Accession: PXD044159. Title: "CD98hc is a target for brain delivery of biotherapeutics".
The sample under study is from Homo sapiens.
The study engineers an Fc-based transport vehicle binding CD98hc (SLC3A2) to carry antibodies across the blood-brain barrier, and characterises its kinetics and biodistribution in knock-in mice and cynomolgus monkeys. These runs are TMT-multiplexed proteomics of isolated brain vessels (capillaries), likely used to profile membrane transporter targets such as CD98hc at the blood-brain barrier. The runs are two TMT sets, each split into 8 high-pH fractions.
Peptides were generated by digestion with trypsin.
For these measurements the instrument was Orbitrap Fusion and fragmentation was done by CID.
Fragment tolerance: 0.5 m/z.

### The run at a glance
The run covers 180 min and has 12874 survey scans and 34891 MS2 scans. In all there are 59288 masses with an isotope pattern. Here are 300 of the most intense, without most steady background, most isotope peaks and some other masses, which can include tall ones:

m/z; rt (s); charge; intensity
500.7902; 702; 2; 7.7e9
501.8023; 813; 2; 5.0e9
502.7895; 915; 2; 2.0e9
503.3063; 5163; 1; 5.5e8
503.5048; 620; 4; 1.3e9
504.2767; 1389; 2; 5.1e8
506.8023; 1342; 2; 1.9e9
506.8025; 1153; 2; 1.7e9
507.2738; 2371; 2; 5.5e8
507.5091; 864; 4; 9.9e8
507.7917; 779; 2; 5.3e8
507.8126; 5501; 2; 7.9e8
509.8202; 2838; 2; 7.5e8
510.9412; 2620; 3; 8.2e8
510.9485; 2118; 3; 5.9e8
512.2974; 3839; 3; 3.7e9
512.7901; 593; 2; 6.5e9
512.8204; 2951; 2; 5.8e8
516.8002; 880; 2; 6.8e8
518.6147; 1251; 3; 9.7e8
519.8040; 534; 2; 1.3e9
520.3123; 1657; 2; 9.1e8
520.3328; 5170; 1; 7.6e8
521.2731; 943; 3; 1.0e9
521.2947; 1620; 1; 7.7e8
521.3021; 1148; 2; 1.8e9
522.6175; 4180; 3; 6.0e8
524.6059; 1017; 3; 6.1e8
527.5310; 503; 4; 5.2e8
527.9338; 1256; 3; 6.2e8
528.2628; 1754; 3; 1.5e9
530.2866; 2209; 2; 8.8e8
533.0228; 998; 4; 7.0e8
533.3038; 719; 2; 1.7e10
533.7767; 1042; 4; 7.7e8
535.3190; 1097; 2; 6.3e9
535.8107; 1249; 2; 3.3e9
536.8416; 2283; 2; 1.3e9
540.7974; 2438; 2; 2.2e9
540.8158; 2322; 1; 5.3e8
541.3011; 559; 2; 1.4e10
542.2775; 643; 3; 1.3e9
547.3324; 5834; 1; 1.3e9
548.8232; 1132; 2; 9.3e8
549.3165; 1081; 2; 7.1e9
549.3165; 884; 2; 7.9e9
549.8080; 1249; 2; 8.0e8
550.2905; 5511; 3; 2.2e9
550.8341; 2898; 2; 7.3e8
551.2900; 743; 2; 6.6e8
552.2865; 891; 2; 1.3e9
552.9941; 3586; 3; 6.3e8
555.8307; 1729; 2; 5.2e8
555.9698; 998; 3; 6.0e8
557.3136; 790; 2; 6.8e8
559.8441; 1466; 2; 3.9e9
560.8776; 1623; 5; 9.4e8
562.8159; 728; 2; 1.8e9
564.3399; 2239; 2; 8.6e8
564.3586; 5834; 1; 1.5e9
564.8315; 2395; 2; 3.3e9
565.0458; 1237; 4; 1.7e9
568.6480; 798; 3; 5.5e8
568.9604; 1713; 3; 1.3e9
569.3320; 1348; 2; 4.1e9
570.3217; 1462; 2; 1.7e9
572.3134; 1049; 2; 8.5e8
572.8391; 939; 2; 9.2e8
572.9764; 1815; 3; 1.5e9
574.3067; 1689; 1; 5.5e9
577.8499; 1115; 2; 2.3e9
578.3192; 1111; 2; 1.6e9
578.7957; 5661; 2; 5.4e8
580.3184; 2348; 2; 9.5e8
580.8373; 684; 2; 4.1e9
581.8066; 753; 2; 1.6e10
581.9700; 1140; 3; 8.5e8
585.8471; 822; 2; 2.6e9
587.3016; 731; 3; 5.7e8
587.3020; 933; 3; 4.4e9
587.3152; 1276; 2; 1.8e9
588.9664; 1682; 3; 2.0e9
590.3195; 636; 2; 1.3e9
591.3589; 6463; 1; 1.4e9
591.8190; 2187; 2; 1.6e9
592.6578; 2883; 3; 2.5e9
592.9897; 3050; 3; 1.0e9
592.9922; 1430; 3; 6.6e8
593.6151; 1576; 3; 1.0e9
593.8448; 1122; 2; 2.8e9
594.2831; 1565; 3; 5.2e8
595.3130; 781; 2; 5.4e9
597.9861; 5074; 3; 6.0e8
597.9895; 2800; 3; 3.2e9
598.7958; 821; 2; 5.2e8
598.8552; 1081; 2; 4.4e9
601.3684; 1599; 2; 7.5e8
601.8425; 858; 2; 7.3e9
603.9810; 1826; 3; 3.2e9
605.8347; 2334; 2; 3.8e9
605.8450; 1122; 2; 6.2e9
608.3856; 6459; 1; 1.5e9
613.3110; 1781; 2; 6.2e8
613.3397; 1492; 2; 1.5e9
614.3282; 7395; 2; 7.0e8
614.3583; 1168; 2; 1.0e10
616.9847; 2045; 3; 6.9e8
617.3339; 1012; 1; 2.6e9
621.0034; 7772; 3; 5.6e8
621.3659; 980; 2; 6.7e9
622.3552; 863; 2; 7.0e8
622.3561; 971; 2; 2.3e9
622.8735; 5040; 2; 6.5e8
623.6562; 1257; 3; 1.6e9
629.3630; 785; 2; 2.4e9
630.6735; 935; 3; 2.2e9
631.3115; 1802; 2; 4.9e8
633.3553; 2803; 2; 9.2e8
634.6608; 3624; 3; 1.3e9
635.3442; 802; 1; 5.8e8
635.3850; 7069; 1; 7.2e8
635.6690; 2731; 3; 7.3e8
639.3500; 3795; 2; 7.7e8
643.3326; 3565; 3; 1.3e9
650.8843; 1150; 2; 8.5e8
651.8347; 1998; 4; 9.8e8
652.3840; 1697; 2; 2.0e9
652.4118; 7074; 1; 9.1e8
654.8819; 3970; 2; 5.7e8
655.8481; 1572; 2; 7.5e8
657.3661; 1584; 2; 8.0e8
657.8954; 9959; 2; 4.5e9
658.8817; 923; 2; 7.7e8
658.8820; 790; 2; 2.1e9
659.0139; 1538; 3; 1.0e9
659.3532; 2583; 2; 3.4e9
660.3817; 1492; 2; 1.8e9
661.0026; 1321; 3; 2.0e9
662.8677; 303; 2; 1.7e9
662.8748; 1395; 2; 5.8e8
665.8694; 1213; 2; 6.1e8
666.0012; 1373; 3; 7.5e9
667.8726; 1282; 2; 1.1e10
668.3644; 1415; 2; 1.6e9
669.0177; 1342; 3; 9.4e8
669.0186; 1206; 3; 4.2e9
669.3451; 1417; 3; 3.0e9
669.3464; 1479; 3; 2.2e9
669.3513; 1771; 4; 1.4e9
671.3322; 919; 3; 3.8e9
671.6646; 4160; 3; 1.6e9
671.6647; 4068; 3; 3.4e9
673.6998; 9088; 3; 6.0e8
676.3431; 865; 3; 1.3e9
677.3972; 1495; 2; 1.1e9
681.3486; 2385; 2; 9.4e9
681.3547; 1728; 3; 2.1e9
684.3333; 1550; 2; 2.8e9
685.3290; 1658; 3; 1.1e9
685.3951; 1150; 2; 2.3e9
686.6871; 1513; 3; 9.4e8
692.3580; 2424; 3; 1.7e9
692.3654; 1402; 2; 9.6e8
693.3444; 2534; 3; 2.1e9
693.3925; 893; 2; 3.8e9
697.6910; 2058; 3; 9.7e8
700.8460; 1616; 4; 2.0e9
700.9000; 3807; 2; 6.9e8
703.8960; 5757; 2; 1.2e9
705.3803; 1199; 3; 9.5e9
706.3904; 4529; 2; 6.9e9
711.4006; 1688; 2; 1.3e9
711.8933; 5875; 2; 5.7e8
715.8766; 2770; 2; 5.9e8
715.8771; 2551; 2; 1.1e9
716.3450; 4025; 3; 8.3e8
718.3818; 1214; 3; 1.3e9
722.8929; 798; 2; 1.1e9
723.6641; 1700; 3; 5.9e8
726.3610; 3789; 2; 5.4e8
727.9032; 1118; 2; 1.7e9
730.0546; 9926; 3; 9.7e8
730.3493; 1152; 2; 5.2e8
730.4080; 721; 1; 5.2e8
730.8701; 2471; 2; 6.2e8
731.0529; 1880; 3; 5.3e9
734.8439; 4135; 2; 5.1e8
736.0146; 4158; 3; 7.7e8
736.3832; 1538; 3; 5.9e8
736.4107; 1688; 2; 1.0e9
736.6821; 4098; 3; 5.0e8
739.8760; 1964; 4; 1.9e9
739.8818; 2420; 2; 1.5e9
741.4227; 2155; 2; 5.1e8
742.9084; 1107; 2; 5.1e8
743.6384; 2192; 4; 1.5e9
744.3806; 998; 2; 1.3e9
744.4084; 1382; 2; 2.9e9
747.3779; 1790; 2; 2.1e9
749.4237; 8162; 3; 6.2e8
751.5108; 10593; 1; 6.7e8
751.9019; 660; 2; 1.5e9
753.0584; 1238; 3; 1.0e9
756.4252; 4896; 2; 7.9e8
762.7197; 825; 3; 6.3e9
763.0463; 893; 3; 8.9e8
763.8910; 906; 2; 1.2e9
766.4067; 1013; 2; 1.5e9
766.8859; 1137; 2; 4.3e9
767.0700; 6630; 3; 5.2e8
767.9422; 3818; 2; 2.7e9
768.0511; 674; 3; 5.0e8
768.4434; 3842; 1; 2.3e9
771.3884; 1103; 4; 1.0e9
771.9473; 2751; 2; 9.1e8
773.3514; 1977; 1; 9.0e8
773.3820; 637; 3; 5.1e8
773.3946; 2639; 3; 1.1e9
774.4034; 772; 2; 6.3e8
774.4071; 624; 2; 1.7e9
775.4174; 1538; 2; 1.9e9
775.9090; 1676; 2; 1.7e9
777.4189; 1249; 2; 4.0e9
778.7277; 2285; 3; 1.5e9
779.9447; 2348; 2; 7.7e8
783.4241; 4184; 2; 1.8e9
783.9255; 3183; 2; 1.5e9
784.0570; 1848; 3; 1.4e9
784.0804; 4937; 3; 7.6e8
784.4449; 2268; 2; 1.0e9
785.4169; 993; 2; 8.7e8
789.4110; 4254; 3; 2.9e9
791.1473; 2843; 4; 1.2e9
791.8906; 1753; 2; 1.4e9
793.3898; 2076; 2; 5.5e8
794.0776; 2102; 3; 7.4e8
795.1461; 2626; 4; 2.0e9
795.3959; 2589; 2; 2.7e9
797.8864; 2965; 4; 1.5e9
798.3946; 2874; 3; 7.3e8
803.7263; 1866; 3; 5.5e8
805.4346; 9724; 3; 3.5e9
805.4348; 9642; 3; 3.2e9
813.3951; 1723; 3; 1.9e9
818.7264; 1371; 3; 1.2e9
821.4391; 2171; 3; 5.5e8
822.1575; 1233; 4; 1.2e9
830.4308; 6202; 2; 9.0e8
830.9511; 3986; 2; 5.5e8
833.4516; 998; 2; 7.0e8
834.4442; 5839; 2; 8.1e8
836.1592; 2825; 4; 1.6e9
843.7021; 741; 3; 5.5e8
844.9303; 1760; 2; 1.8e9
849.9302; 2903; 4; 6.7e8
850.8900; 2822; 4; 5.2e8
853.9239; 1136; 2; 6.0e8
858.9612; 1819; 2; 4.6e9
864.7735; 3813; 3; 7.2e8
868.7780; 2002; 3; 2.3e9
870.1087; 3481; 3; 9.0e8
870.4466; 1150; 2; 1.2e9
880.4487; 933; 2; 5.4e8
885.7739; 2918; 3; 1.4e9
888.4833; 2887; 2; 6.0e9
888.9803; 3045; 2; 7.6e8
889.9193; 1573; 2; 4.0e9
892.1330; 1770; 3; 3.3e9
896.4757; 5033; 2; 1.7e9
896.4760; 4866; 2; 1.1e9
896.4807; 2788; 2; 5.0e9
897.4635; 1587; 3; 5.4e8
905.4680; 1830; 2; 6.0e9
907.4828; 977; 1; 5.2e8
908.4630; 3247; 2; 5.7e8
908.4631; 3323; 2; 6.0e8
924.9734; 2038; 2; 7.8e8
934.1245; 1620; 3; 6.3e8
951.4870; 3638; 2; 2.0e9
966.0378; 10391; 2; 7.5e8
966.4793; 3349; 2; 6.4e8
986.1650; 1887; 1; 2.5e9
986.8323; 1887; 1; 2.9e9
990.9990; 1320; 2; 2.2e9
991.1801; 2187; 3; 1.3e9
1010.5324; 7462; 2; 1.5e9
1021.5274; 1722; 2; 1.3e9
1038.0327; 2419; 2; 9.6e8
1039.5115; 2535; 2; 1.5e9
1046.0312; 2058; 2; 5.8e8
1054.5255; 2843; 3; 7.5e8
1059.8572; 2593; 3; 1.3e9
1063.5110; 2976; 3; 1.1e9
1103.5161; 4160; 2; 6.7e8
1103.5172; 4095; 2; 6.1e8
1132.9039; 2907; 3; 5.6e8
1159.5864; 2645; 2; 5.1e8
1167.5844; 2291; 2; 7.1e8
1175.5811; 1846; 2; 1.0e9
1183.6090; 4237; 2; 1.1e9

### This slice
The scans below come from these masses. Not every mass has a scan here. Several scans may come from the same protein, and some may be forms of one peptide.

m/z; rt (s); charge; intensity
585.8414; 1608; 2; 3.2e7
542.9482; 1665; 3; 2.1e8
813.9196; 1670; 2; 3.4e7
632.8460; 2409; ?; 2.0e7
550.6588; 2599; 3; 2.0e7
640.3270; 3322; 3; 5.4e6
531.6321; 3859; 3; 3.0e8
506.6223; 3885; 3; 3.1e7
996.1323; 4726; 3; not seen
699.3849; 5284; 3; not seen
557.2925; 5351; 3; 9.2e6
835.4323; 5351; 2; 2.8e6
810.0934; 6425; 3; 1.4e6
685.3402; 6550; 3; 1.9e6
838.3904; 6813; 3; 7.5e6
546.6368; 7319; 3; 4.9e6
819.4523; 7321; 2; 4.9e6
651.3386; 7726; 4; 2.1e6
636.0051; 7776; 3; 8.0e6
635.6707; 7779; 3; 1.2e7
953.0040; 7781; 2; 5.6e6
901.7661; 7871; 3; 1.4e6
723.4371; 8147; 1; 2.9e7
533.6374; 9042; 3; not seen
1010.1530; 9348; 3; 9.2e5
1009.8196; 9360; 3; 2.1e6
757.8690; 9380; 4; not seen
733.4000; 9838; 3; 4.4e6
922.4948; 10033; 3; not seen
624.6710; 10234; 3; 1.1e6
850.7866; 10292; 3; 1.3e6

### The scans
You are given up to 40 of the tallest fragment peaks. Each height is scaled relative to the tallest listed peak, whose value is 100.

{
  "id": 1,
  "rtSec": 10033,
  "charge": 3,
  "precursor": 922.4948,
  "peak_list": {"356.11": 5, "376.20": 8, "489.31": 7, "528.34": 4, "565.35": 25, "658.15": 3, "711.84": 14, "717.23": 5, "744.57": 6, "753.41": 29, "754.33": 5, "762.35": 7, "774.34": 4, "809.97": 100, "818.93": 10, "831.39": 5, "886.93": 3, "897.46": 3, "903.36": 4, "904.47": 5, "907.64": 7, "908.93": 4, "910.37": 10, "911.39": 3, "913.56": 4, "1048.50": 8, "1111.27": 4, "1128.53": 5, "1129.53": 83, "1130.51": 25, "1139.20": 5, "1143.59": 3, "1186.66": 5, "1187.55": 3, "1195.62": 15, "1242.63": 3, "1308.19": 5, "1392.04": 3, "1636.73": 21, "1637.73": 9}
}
Shortlist:
  (tmt)-VVYDLDNPNYTIPEEGDILK(tmt) - highly likely, 90%
Matched peaks: y1 = 376.20; y2 = 489.31; y8++ = 565.35; b10++ = 711.84; b11-H2O++ = 753.41; b11++ = 762.35; y5 = 774.34; b12-H2O++ = 809.97; b12++ = 818.93; y6 = 903.36; y14-H2O++ = 907.64; b7 = 1048.50; b8-NH3 = 1128.53; y8 = 1129.53; y8 13C = 1130.51; b18++ = 1139.20; b19-H2O++ = 1186.66; b19++ = 1195.62; y9 = 1242.63; b12 = 1636.73; b12 13C = 1637.73

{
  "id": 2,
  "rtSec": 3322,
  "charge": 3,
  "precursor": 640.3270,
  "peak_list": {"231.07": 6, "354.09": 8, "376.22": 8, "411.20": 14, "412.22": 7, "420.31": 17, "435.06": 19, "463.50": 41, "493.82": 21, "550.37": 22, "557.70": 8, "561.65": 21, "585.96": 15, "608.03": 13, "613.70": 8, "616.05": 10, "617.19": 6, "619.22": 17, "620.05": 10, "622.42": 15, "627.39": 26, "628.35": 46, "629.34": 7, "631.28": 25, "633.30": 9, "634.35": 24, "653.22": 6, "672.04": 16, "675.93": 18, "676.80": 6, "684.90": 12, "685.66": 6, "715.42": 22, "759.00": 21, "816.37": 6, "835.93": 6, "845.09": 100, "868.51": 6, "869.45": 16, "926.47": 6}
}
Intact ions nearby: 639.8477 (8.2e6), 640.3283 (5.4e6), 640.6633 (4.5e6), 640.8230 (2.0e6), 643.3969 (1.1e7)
Shortlist:
  TEGDSSATALFPQTHK(tmt) - almost certain, 99%
Matched peaks: b2 = 231.07; y1 = 376.22; y5++ = 420.31; y6++ = 493.82; y7++ = 550.37; y8++ = 585.96; y9-H2O++ = 627.39; precursor-H2O+++ = 634.35; b13++ = 653.22; y10++ = 672.04; y11++ = 715.42; y12++ = 759.00; y13++ = 816.37; y14-H2O++ = 835.93; y14++ = 845.09

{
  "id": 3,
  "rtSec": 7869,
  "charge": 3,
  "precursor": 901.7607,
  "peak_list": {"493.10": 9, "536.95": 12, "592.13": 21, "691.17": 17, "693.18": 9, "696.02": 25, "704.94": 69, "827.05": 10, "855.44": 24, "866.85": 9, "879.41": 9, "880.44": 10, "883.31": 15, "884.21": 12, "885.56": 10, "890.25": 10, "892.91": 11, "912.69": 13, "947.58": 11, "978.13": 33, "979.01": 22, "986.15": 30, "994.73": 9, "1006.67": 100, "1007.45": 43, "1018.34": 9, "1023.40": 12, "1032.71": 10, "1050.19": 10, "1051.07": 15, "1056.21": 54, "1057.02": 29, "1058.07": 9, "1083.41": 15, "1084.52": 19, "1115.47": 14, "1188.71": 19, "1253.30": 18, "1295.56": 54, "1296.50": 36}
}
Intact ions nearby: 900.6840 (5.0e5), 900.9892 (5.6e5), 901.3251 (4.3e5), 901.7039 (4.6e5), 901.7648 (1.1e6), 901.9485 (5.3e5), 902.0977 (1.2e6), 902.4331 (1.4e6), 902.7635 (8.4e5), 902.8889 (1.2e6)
Shortlist:
  TPEFEEFNGK(tmt)PDSLFFNDGQR - highly likely, 90%
Matched peaks: b10++ = 704.94; y12++ = 827.05; y13++ = 855.44; b7 = 880.44; y7 = 883.31; y14++ = 912.69; y15++ = 986.15; a9 = 1023.40; y9 = 1083.41; y17++ or b17++ = 1115.47; y18++ = 1188.71; y19++ = 1253.30; y11 = 1295.56; y11 13C = 1296.50

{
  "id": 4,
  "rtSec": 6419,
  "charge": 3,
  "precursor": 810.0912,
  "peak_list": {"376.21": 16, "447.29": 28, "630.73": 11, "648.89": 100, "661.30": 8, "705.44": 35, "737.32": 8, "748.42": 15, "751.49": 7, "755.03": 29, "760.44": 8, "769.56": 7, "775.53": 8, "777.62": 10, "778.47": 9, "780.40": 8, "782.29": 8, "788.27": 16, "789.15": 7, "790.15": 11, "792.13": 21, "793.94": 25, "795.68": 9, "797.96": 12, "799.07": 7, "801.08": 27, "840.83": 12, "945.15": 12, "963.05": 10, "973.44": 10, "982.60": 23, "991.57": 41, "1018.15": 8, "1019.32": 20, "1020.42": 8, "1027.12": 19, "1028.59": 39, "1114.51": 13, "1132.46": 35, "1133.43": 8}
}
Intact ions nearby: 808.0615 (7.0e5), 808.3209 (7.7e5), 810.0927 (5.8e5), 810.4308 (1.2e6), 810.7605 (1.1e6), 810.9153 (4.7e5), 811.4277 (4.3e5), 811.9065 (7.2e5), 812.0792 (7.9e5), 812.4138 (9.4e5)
Shortlist:
  DSAVMDDSVVIPSHQVSTLAK(tmt) - highly likely, 90%
Matched peaks: y1 = 376.21; y2 = 447.29; y10++ = 648.89; y4 = 661.30; y11++ = 705.44; y5 = 748.42; y12++ = 755.03; b15-H2O++ = 782.29; y13-H2O++ = 795.68; b16++ = 840.83; y16++ = 963.05; b19-H2O++ = 982.60; b19++ = 991.57; b20-H2O++ = 1018.15; b10 = 1019.32; b10 13C = 1020.42; b20++ = 1027.12; y17++ = 1028.59; b11 = 1132.46; b11 13C = 1133.43

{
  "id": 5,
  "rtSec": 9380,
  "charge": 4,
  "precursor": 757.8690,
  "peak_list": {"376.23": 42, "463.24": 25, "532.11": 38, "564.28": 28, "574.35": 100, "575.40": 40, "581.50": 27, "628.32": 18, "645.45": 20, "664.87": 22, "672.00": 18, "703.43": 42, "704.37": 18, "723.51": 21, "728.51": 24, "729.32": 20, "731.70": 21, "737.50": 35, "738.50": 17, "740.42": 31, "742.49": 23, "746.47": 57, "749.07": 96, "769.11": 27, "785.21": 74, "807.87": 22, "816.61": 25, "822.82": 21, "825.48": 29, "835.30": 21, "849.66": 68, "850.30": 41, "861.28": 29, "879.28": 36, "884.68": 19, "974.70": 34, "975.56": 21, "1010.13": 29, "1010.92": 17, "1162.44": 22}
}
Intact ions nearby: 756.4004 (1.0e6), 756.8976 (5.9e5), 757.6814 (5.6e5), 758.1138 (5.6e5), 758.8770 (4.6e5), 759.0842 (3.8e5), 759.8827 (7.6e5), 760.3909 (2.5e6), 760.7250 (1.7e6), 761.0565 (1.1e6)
Shortlist:
  (tmt)-NDDDSSEAMNDILAQVATNTETSK(tmt) as its M+1 isotope - about even, 60%
Matched peaks: y1 = 376.23; y2 = 463.24; y3 = 564.28; b3 = 574.35; b3 13C = 575.40; y12++ = 746.47; b12++ = 769.11; b13-H2O++ = 816.61; b13++ = 825.48; a6 = 835.30; b14++ = 861.28; b16++ = 974.70

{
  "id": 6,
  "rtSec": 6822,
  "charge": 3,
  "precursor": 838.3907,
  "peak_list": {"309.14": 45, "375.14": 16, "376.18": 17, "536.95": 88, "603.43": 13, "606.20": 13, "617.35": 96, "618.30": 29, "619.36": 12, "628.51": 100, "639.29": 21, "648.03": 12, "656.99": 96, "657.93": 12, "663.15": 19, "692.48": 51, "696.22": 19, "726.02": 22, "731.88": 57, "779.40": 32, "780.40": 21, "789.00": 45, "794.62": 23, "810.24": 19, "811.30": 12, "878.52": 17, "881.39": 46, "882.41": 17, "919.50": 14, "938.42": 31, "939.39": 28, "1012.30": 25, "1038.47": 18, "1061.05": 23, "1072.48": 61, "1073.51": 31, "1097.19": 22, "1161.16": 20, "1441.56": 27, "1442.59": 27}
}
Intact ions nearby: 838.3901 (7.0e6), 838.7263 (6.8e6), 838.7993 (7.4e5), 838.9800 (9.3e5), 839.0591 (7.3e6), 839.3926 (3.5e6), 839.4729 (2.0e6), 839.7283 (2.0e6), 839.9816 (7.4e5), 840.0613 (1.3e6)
Shortlist:
  (tmt)-EGYTVC(cam)VDC(cam)QPPAMN(deam)SVSLR - more likely than not, 75%
Matched peaks: y3 = 375.14; y10++ = 536.95; b5 = 779.40; y8 = 878.52; b14++ = 919.50; b7 = 1038.47; b17-H2O++ = 1061.05; y10 = 1072.48; y10 13C = 1073.51; b19-H2O++ = 1161.16; b10 = 1441.56; b10 13C = 1442.59

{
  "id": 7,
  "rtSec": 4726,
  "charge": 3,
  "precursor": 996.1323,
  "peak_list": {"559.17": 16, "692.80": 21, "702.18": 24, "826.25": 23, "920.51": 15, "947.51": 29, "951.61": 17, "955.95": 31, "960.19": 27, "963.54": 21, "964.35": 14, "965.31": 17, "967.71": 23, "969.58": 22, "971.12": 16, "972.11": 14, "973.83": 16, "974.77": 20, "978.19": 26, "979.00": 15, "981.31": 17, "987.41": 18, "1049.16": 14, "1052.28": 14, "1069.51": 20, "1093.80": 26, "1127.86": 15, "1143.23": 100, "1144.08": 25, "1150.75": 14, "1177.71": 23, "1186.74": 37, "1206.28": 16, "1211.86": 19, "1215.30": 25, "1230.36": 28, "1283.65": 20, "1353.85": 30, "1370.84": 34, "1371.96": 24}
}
Shortlist: unassigned

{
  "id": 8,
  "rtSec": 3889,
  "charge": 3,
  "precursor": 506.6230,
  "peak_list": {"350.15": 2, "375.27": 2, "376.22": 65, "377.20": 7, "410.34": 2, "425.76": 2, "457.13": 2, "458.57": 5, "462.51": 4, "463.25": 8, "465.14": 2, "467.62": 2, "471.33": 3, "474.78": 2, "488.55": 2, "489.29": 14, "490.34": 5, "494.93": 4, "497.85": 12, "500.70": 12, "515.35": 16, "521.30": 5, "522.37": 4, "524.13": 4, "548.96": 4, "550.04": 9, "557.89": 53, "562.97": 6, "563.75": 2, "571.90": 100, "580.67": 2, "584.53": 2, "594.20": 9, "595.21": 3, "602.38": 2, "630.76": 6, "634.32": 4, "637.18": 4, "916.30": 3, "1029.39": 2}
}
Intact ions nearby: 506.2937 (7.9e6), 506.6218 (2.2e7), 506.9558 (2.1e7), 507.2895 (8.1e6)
Shortlist:
  (tmt)-ENENAELLK(tmt) - more likely than not, 75%
  (tmt)-TDGGDPSGLLK(tmt) - less likely, 10%
The fragments do not clearly separate these candidates.
Matched peaks for the leading candidate: y1 = 376.22; y1 13C = 377.20; y2-H2O = 471.33; y2 = 489.29; y2 13C = 490.34; precursor-H2O+++ = 500.70; b7++ = 515.35; b8++ = 571.90; b6 = 916.30; b7 = 1029.39

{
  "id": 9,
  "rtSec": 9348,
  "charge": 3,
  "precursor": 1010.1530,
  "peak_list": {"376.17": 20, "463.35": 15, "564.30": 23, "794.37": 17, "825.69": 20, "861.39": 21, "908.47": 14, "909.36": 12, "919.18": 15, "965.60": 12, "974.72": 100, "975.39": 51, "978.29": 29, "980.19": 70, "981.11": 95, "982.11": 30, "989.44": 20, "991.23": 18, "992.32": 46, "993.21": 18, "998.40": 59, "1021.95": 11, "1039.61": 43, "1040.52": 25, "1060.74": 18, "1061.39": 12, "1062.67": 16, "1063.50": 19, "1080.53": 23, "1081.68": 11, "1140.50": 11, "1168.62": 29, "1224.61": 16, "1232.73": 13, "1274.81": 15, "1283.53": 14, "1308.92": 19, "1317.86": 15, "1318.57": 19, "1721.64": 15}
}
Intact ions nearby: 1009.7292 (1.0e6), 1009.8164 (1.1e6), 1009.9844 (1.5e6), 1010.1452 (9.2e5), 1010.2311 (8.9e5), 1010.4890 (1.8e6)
Shortlist:
  (tmt)-NDDDSSEAMN(deam)DILAQVATNTETSK(tmt) - about even, 50%
  (tmt)-N(deam)DDDSSEAMNDILAQVATNTETSK(tmt) - less likely, 30%
  (tmt)-NDDDSSEAMNDILAQVATNTETSK(tmt) as its M+1 isotope - less likely, 5%
Matched peaks for the leading candidate: y1 = 376.17; y2 = 463.35; y3 = 564.30; y5 = 794.37; b13++ = 825.69; b14++ = 861.39; y6 = 908.47; b16++ = 975.39; b7 = 992.32; b7 13C = 993.21; b18++ = 1060.74; y8-NH3 or b8 = 1063.50; y8 = 1080.53; y8 13C = 1081.68; b20++ = 1168.62; b22++ = 1283.53; b23-H2O++ or b23-NH3++ = 1318.57; b14 = 1721.64

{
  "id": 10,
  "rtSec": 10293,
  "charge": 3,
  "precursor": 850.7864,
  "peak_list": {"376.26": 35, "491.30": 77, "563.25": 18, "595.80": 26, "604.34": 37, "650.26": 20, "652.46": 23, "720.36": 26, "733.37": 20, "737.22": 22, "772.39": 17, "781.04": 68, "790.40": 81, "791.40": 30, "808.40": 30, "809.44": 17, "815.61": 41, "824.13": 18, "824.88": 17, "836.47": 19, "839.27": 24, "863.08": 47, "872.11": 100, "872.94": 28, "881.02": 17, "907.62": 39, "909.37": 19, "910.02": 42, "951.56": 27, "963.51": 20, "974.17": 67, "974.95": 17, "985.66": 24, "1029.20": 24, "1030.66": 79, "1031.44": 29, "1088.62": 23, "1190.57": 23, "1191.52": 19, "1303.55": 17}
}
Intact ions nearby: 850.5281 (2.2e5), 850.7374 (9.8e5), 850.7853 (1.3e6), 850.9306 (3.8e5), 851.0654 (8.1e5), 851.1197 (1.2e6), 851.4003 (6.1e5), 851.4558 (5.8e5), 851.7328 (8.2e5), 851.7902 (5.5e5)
Shortlist:
  (tmt)-ETDQM(ox)LQVLQESLGELDK(tmt) - highly likely, 90%
Matched peaks: y1 = 376.26; y2 = 491.30; b8++ = 595.80; y3 = 604.34; b9++ = 652.46; y4 = 733.37; b11++ = 781.04; y5 = 790.40; y5 13C = 791.40; b12-H2O++ = 815.61; b12++ = 824.88; b13-H2O++ = 872.11; b13++ = 881.02; b14++ = 909.37; b6 = 963.51; b15++ = 974.17; b16++ = 1030.66; b8 = 1190.57; b8 13C = 1191.52; b9 = 1303.55

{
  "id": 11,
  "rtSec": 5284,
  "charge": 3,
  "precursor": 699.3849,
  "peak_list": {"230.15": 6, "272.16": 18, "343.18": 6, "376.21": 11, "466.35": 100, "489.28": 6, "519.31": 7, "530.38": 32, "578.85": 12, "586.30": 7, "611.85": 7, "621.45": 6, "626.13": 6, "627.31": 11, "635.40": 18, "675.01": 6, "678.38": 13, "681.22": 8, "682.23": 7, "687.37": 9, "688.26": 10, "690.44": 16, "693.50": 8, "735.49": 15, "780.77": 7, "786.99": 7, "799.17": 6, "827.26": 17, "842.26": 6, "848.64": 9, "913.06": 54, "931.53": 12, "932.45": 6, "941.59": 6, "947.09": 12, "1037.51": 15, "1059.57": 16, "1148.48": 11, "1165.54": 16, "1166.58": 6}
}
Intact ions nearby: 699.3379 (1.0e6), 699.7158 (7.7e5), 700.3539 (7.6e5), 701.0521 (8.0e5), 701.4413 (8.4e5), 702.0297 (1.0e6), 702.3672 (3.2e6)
Shortlist:
  (tmt)-RVFLADQPIEAPEEPR - almost certain, 99%
Matched peaks: y2 = 272.16; b6++ = 466.35; y9++ = 519.31; y4 or b7++ = 530.38; b8++ = 578.85; y5 = 627.31; b9++ = 635.40; y6-NH3 = 681.22; precursor-H2O+++ = 693.50; b11++ = 735.49; y7 = 827.26; b13++ = 848.64; b14++ = 913.06; b6 = 931.53; b6 13C = 932.45; y9 = 1037.51; b7 = 1059.57; y10 = 1165.54; y10 13C = 1166.58

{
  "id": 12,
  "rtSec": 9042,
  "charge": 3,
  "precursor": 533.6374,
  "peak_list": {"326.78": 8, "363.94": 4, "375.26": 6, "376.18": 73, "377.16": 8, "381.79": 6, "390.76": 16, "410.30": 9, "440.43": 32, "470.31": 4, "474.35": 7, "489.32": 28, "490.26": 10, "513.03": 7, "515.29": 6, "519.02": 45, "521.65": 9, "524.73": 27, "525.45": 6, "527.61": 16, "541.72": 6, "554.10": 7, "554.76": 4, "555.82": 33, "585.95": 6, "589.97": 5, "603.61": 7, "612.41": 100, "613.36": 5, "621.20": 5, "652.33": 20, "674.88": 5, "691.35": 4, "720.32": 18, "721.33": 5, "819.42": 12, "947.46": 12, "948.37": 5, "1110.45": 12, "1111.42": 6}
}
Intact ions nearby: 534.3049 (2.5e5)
Shortlist:
  SYIQEVVQYIK(tmt) - almost certain, 99%
Matched peaks: y3++ = 326.78; y1 = 376.18; y1 13C = 377.16; y4++ = 390.76; b7++ = 410.30; y5++ = 440.43; y2 = 489.32; y2 13C = 490.26; precursor-H2O+++ = 527.61; y7++ = 554.76; b9++ = 555.82; b10++ = 612.41; b5 = 621.20; y3 = 652.33; y9++ = 674.88; b6 = 720.32; b6 13C = 721.33; b7 = 819.42; b8 = 947.46; b8 13C = 948.37; b9 = 1110.45; b9 13C = 1111.42

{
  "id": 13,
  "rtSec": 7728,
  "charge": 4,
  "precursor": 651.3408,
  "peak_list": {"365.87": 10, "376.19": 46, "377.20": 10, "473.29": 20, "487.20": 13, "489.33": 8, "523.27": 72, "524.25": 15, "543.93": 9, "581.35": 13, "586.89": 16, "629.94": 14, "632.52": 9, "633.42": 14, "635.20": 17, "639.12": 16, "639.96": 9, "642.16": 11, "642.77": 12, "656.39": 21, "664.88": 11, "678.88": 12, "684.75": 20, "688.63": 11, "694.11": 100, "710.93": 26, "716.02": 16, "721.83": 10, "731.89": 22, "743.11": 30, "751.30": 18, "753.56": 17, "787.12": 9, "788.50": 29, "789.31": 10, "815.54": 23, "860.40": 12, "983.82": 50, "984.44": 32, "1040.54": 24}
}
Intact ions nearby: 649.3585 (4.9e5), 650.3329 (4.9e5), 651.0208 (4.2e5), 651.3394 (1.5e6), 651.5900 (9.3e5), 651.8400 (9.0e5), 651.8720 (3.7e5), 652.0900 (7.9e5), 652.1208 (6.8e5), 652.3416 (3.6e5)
Shortlist:
  (tmt)-QQMQDIQAEIDAHNDIFK(tmt) - highly likely, 90%
Matched peaks: y1 = 376.19; y1 13C = 377.20; y2 = 523.27; y2 13C = 524.25; y10++ = 716.02; y4 or y11++ = 751.30; y12++ = 815.54; b5 = 860.40; b15++ = 983.82; b16++ = 1040.54

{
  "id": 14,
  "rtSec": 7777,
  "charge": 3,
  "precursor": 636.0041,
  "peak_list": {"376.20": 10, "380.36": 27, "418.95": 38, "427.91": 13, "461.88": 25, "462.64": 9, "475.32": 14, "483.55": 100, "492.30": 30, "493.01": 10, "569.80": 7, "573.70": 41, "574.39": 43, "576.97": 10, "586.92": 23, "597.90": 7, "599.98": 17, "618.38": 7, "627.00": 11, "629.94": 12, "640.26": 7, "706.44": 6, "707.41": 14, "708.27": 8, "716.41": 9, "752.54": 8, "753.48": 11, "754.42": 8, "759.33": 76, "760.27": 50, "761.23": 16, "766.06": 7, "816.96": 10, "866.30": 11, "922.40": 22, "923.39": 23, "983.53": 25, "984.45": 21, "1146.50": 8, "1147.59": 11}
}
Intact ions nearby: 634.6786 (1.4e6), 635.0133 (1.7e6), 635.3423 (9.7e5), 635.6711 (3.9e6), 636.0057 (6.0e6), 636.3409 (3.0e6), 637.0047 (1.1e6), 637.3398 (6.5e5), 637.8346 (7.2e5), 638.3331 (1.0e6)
Shortlist:
  (tmt)-APLEITEYPC(cam)VEVR as its M+1 isotope - more likely than not, 80%
Matched peaks: y6++ or b2-H2O = 380.36; b6++ = 427.91; y7++ = 461.88; b7-H2O++ or a3 = 483.55; b7++ = 492.30; b8++ = 573.70; y9++ = 576.97; precursor-H2O+++ = 629.94; b4 = 640.26; b5 = 753.48; y6 = 759.33; b13++ = 866.30; y7 = 922.40; b7 = 983.53; b8 = 1146.50

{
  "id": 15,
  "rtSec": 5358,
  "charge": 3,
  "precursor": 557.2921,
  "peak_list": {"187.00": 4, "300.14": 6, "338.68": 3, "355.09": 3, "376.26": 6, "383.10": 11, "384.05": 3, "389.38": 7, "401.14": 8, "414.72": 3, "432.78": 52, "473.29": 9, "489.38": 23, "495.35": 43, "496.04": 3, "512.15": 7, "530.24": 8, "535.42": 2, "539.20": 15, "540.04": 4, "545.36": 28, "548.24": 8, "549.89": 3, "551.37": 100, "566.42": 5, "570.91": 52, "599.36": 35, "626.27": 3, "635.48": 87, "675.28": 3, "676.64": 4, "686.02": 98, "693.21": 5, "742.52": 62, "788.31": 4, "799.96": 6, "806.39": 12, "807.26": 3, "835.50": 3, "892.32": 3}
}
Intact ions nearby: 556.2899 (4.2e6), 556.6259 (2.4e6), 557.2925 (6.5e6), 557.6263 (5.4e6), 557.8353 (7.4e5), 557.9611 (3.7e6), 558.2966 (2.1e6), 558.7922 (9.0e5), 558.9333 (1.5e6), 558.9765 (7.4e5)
Shortlist:
  ADLTEYLSTHYK(tmt) - almost certain, 99%
Matched peaks: b2 = 187.00; b3 = 300.14; y1 = 376.26; b4-H2O = 383.10; b4-H2O 13C = 384.05; y4++ = 389.38; b4 = 401.14; y5++ = 432.78; y6++ = 489.38; y10+++ = 495.35; b5-H2O = 512.15; b5 = 530.24; y2 = 539.20; y2 13C = 540.04; precursor-H2O+++ = 551.37; b10++ = 566.42; y7++ = 570.91; y8-H2O++ = 626.27; y8++ = 635.48; b6-H2O = 675.28; y9++ = 686.02; b6 = 693.21; y10++ = 742.52; y11++ = 799.96; b7 = 806.39; b7 13C = 807.26

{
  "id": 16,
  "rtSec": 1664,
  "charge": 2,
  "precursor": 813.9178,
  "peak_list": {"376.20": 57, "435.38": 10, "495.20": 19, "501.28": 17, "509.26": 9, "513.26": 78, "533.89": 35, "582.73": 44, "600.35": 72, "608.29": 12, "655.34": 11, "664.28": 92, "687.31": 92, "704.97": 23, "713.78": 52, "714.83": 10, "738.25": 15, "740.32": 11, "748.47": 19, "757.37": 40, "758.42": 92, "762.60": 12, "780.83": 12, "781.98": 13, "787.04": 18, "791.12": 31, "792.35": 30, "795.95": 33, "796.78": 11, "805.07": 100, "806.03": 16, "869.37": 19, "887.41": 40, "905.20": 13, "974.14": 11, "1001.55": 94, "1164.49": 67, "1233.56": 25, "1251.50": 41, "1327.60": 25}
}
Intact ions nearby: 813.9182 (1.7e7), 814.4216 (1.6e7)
Shortlist:
  ISVYYNEASSHK(tmt) - almost certain, 99%
Matched peaks: y1 = 376.20; y2-H2O = 495.20; y7++ = 501.28; y2 = 513.26; y8++ = 582.73; y3 = 600.35; b5-H2O = 608.29; y9-H2O++ = 655.34; y9++ = 664.28; y4 = 687.31; y10-H2O++ = 704.97; y10++ = 713.78; b6 = 740.32; y11-H2O++ = 748.47; y11++ = 757.37; y5 = 758.42; precursor-H2O++ = 805.07; b7 = 869.37; y6 = 887.41; y7 = 1001.55; y8 = 1164.49; b11-H2O = 1233.56; b11 = 1251.50; y9 = 1327.60

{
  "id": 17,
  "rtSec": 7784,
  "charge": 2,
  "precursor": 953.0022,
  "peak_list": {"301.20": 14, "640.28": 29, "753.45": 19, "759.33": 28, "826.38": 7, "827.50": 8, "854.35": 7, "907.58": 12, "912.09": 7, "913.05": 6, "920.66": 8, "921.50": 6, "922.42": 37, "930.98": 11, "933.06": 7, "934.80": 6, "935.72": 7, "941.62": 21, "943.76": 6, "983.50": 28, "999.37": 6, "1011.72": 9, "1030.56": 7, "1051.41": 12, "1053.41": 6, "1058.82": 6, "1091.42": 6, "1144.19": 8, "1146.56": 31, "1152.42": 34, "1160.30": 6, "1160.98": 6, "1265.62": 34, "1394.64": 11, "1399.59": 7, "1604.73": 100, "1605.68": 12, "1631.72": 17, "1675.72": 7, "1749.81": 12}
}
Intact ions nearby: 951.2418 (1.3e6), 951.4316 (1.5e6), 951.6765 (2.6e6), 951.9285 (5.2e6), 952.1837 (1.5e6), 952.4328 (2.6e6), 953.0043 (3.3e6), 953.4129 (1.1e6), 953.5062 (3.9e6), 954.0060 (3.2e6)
Shortlist:
  (tmt)-APLEITEYPC(cam)VEVR - almost certain, 99%
Matched peaks: b1 = 301.20; b4 = 640.28; b5 = 753.45; y6 = 759.33; a6 = 826.38; b6 = 854.35; y7 = 922.42; b7 = 983.50; y8 = 1051.41; b8 = 1146.56; y9 = 1152.42; y10 = 1265.62; y11 = 1394.64; y13 = 1604.73; y13 13C = 1605.68; b12 = 1631.72

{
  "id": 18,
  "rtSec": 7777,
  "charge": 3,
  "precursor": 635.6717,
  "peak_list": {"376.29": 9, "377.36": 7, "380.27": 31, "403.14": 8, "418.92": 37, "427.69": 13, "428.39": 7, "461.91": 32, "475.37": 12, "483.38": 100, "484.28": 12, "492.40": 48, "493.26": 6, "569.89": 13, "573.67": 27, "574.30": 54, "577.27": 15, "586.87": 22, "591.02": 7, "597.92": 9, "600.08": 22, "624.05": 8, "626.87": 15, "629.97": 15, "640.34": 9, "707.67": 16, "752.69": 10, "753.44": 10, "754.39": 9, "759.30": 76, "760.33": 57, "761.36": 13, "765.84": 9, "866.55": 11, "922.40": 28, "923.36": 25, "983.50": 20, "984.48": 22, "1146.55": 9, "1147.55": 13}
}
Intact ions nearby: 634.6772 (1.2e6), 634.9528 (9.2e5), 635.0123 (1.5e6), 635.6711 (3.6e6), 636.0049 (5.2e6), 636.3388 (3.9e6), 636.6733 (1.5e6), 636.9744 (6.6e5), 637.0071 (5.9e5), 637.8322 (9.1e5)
Same neutral mass as scan 17, in a different charge state and at about the same time. Recurring here: that scan's b4, b7, b8, y6 and y7.
Shortlist:
  (tmt)-APLEITEYPC(cam)VEVR - highly likely, 90%
Matched peaks: y6++ or b2-H2O = 380.27; y3 = 403.14; y7++ = 461.91; a3 or b7-H2O++ = 483.38; b7++ = 492.40; b8++ = 574.30; precursor-H2O+++ = 629.97; b4 = 640.34; y6 = 759.30; y7 = 922.40; b7 = 983.50; b8 = 1146.55

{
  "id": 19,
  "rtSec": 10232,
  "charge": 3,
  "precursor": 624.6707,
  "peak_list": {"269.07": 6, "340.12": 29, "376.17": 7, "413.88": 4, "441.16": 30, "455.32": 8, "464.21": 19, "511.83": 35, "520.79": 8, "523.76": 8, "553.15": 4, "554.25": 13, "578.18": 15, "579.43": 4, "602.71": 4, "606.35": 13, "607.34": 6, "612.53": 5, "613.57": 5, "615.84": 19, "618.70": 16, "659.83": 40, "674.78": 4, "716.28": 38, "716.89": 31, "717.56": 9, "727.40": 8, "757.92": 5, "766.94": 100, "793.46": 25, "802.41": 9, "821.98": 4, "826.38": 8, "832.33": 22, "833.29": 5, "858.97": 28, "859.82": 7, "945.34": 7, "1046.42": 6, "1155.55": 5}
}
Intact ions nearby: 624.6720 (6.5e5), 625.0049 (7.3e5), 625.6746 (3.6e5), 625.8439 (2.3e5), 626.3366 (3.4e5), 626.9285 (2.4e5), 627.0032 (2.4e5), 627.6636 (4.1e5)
Shortlist:
  (tmt)-APVDDVTLDYLTALH - almost certain, 99%
Matched peaks: y2 = 269.07; y3 = 340.12; y4 = 441.16; b7-H2O++ = 455.32; b7++ or y8-H2O++ = 464.21; b8-H2O++ = 511.83; b8++ = 520.79; y9++ = 523.76; y5 = 554.25; b9++ = 578.18; precursor-H2O+++ = 618.70; b10++ = 659.83; b11++ = 716.28; b5 = 727.40; b12-H2O++ = 757.92; b12++ = 766.94; b13-H2O++ = 793.46; b13++ = 802.41; b6 = 826.38; y7 = 832.33; y7 13C = 833.29; b14++ = 858.97; y8 = 945.34; y9 = 1046.42; b9 = 1155.55

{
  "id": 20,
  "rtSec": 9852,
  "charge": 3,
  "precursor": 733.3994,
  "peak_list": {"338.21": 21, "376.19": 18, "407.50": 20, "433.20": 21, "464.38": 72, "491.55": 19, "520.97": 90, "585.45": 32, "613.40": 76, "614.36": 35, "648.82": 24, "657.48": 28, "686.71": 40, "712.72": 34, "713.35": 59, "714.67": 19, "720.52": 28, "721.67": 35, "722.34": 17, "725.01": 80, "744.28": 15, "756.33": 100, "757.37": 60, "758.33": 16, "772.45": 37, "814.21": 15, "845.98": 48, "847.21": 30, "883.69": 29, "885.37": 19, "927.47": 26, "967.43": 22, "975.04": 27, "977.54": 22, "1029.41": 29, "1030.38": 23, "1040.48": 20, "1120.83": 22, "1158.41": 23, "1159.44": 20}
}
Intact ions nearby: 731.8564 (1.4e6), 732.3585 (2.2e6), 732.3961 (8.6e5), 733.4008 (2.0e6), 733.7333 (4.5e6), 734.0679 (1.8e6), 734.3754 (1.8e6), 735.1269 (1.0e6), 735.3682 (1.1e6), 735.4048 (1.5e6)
Shortlist:
  (tmt)-SAALQNLIEGSEPILEER - highly likely, 90%
Matched peaks: y3 = 433.20; b7++ = 464.38; b8++ = 520.97; b9++ = 585.45; b11++ = 657.48; b12-H2O++ = 712.72; b12++ = 721.67; y6 = 756.33; y6 13C = 757.37; y14++ or b6 = 814.21; b15++ = 883.69; y7 = 885.37; b7 = 927.47; y9 = 1029.41; y9 13C = 1030.38; b8 = 1040.48; y10 = 1158.41; y10 13C = 1159.44

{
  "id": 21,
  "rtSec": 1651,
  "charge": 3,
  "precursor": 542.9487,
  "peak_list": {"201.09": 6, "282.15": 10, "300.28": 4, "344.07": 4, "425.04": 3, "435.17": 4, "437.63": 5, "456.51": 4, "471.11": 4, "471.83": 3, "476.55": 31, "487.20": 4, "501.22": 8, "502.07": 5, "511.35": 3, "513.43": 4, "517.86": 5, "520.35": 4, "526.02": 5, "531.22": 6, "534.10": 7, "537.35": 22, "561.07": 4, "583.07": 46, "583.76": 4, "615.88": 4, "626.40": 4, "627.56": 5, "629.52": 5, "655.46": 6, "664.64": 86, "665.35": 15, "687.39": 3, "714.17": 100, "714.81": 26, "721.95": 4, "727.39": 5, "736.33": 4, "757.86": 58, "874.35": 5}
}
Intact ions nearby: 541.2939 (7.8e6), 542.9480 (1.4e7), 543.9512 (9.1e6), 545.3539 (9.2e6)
The same neutral mass as scan 16, in a different charge state and at about the same time. Recurring here: scan 16's y2, y4, y7++, y8++, y9++, y10++ and y11++.
Shortlist:
  ISVYYNEASSHK(tmt) - almost certain, 99%
Matched peaks: b2 = 201.09; b3-H2O = 282.15; b3 = 300.28; y10+++ = 476.55; y7++ = 501.22; y2 = 513.43; precursor-H2O+++ = 537.35; y8++ = 583.07; y9++ = 664.64; y4 = 687.39; y10++ = 714.17; y11++ = 757.86

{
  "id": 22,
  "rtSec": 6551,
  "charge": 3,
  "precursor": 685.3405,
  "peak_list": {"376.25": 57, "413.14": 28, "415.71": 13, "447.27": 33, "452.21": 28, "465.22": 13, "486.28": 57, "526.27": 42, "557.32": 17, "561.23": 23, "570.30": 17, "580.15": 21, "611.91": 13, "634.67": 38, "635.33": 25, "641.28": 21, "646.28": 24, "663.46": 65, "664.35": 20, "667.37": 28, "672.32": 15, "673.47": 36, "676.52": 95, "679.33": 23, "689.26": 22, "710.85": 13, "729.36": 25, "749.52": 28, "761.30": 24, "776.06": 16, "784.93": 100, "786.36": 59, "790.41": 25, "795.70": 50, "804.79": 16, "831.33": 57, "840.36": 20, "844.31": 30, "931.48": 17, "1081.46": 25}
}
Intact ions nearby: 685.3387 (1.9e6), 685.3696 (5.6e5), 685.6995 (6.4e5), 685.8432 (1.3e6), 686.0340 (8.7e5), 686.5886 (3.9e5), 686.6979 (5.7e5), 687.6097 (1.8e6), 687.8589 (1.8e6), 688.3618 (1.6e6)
Shortlist:
  (tmt)-ASSDVM(ox)LN(deam)GFGGDAPTLR - highly likely, 85%
Matched peaks: a3 = 447.27; y4 = 486.28; y5 = 557.32; b9++ = 561.23; b10++ = 634.67; b11++ = 663.46; y6 = 672.32; precursor-H2O+++ = 679.33; b5 = 689.26; y7 = 729.36; b13++ = 749.52; b14-H2O++ = 776.06; b14++ = 784.93; y8 = 786.36; y15++ = 790.41; b7-H2O or b17-H2O++ = 931.48

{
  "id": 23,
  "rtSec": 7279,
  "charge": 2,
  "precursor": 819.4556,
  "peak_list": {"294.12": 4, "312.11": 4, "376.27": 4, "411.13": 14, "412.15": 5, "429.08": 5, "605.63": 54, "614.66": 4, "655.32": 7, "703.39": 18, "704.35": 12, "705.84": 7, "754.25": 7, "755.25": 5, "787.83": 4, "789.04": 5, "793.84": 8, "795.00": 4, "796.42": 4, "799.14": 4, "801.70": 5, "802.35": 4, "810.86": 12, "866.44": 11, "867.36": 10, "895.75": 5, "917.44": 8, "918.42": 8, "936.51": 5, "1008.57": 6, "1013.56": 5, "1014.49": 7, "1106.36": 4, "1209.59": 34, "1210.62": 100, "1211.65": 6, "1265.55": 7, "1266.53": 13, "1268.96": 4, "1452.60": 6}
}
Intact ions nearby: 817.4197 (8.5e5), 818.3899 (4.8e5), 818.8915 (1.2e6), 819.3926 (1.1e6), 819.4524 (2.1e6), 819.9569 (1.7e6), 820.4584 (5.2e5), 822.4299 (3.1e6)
Shortlist:
  EVTVPVFYPTEK(tmt) - almost certain, 99%
Matched peaks: b3-H2O = 312.11; y1 = 376.27; b4-H2O = 411.13; b4-H2O 13C = 412.15; b4 = 429.08; y8++ = 605.63; y4 = 703.39; b7-H2O = 754.25; y5 = 866.44; b8-H2O = 917.44; b8-NH3 = 918.42; y6 = 1013.56; b9-H2O = 1014.49; y8 = 1209.59

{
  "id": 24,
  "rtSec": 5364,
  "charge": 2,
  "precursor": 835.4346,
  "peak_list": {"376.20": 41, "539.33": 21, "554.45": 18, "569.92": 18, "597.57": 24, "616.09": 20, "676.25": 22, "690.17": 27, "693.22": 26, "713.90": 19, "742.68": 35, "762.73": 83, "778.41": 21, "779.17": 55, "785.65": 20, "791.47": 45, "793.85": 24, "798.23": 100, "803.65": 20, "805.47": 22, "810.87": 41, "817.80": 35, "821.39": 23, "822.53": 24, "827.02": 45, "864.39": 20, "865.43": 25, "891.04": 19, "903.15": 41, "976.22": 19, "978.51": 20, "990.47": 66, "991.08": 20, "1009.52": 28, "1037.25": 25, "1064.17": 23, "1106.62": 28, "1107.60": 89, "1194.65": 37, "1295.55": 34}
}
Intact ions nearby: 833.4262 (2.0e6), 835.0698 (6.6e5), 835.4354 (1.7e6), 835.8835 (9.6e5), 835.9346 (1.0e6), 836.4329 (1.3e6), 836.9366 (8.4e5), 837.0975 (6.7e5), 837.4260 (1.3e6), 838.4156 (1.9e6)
Same neutral mass as scan 15, in a different charge state and at about the same time. Recurring here: that scan's b6, y1, y2 and y10++.
Shortlist:
  ADLTEYLSTHYK(tmt) - highly likely, 90%
Matched peaks: y1 = 376.20; y2 = 539.33; y3 = 676.25; b6 = 693.22; y10++ = 742.68; a7 = 778.41; y5 = 864.39; a8 = 865.43

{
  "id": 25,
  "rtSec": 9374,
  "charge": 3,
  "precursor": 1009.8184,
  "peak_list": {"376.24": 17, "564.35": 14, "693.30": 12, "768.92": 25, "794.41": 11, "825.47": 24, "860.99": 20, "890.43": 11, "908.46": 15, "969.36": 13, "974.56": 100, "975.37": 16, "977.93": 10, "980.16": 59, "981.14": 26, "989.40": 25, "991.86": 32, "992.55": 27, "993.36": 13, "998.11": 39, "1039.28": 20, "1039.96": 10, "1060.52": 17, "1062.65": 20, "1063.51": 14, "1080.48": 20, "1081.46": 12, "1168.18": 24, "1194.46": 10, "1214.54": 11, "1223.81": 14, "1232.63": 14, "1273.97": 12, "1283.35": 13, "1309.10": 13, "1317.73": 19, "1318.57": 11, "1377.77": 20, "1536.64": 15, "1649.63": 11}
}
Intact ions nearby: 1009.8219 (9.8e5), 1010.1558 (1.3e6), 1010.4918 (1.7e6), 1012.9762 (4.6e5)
Shortlist:
  (tmt)-NDDDSSEAMNDILAQVATNTETSK(tmt) - highly likely, 90%
Matched peaks: y1 = 376.24; y3 = 564.35; y4 = 693.30; b12++ = 768.92; y5 = 794.41; b13++ = 825.47; y6-H2O = 890.43; y6 = 908.46; b16++ = 974.56; y7-NH3 = 992.55; y7-NH3 13C = 993.36; b18++ = 1060.52; y8-H2O = 1062.65; y8 = 1080.48; y8 13C = 1081.46; b20++ = 1168.18; b9 = 1194.46; b21-H2O++ = 1223.81; b21++ = 1232.63; b22++ = 1283.35; b23-H2O++ = 1317.73; b12 = 1536.64; b13 = 1649.63

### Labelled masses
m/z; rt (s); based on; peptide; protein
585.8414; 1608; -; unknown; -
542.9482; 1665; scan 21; ISVYYNEASSHK(tmt); TUBB3
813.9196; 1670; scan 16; ISVYYNEASSHK(tmt); TUBB3
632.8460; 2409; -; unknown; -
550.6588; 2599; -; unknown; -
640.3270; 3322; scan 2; TEGDSSATALFPQTHK(tmt); ANK2
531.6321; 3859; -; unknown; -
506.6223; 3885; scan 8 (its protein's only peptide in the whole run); (tmt)-ENENAELLK(tmt) (uncertain); CCDC92, if the peptide is right (rests on one peptide)
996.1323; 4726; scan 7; unknown; -
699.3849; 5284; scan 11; (tmt)-RVFLADQPIEAPEEPR; UTRN
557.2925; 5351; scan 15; ADLTEYLSTHYK(tmt); UQCRC1
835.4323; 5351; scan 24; ADLTEYLSTHYK(tmt); UQCRC1
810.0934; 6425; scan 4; DSAVMDDSVVIPSHQVSTLAK(tmt); ANK2
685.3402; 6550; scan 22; (tmt)-ASSDVM(ox)LN(deam)GFGGDAPTLR; ANK2
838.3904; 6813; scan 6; (tmt)-EGYTVC(cam)VDC(cam)QPPAMN(deam)SVSLR (uncertain); SBSPON, if the peptide is right
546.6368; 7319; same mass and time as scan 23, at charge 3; EVTVPVFYPTEK(tmt); MCAM
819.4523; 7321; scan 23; EVTVPVFYPTEK(tmt); MCAM
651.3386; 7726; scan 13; (tmt)-QQMQDIQAEIDAHNDIFK(tmt); UTRN
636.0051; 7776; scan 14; (tmt)-APLEITEYPC(cam)VEVR as its M+1 isotope (uncertain); ANK2, if the peptide is right
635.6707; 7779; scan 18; (tmt)-APLEITEYPC(cam)VEVR; ANK2
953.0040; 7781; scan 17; (tmt)-APLEITEYPC(cam)VEVR; ANK2
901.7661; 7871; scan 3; TPEFEEFNGK(tmt)PDSLFFNDGQR; ANO6
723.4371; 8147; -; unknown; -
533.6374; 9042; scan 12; SYIQEVVQYIK(tmt); PLCB1
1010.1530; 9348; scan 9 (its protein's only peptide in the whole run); (tmt)-NDDDSSEAMN(deam)DILAQVATNTETSK(tmt) (modification uncertain); AP1G1 (rests on one peptide)
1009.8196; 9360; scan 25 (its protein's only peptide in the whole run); (tmt)-NDDDSSEAMNDILAQVATNTETSK(tmt); AP1G1 (rests on one peptide)
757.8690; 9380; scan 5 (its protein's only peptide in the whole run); (tmt)-NDDDSSEAMNDILAQVATNTETSK(tmt) as its M+1 isotope (uncertain); AP1G1, if the peptide is right (rests on one peptide)
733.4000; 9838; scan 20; (tmt)-SAALQNLIEGSEPILEER; UTRN
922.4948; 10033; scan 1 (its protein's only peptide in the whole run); (tmt)-VVYDLDNPNYTIPEEGDILK(tmt); AGTPBP1 (rests on one peptide)
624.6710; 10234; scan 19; (tmt)-APVDDVTLDYLTALH; ANK2
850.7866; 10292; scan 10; (tmt)-ETDQM(ox)LQVLQESLGELDK(tmt); UTRN

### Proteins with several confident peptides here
- Scans 2, 4, 17, 18, 19 and 22: 5 peptides of Ankyrin-2 (ANK2, Q01484). These scans cover residues 356-370, 918-938, 1242-1259, 1607-1620 and 3731-3746 of its 3957 residues. Scan 14 may belong here too.
- Scans 10, 11, 13 and 20: 4 peptides of Utrophin (UTRN, P46939). These scans cover residues 1341-1358, 1608-1625, 2490-2507 and 2624-2639 of its 3433 residues.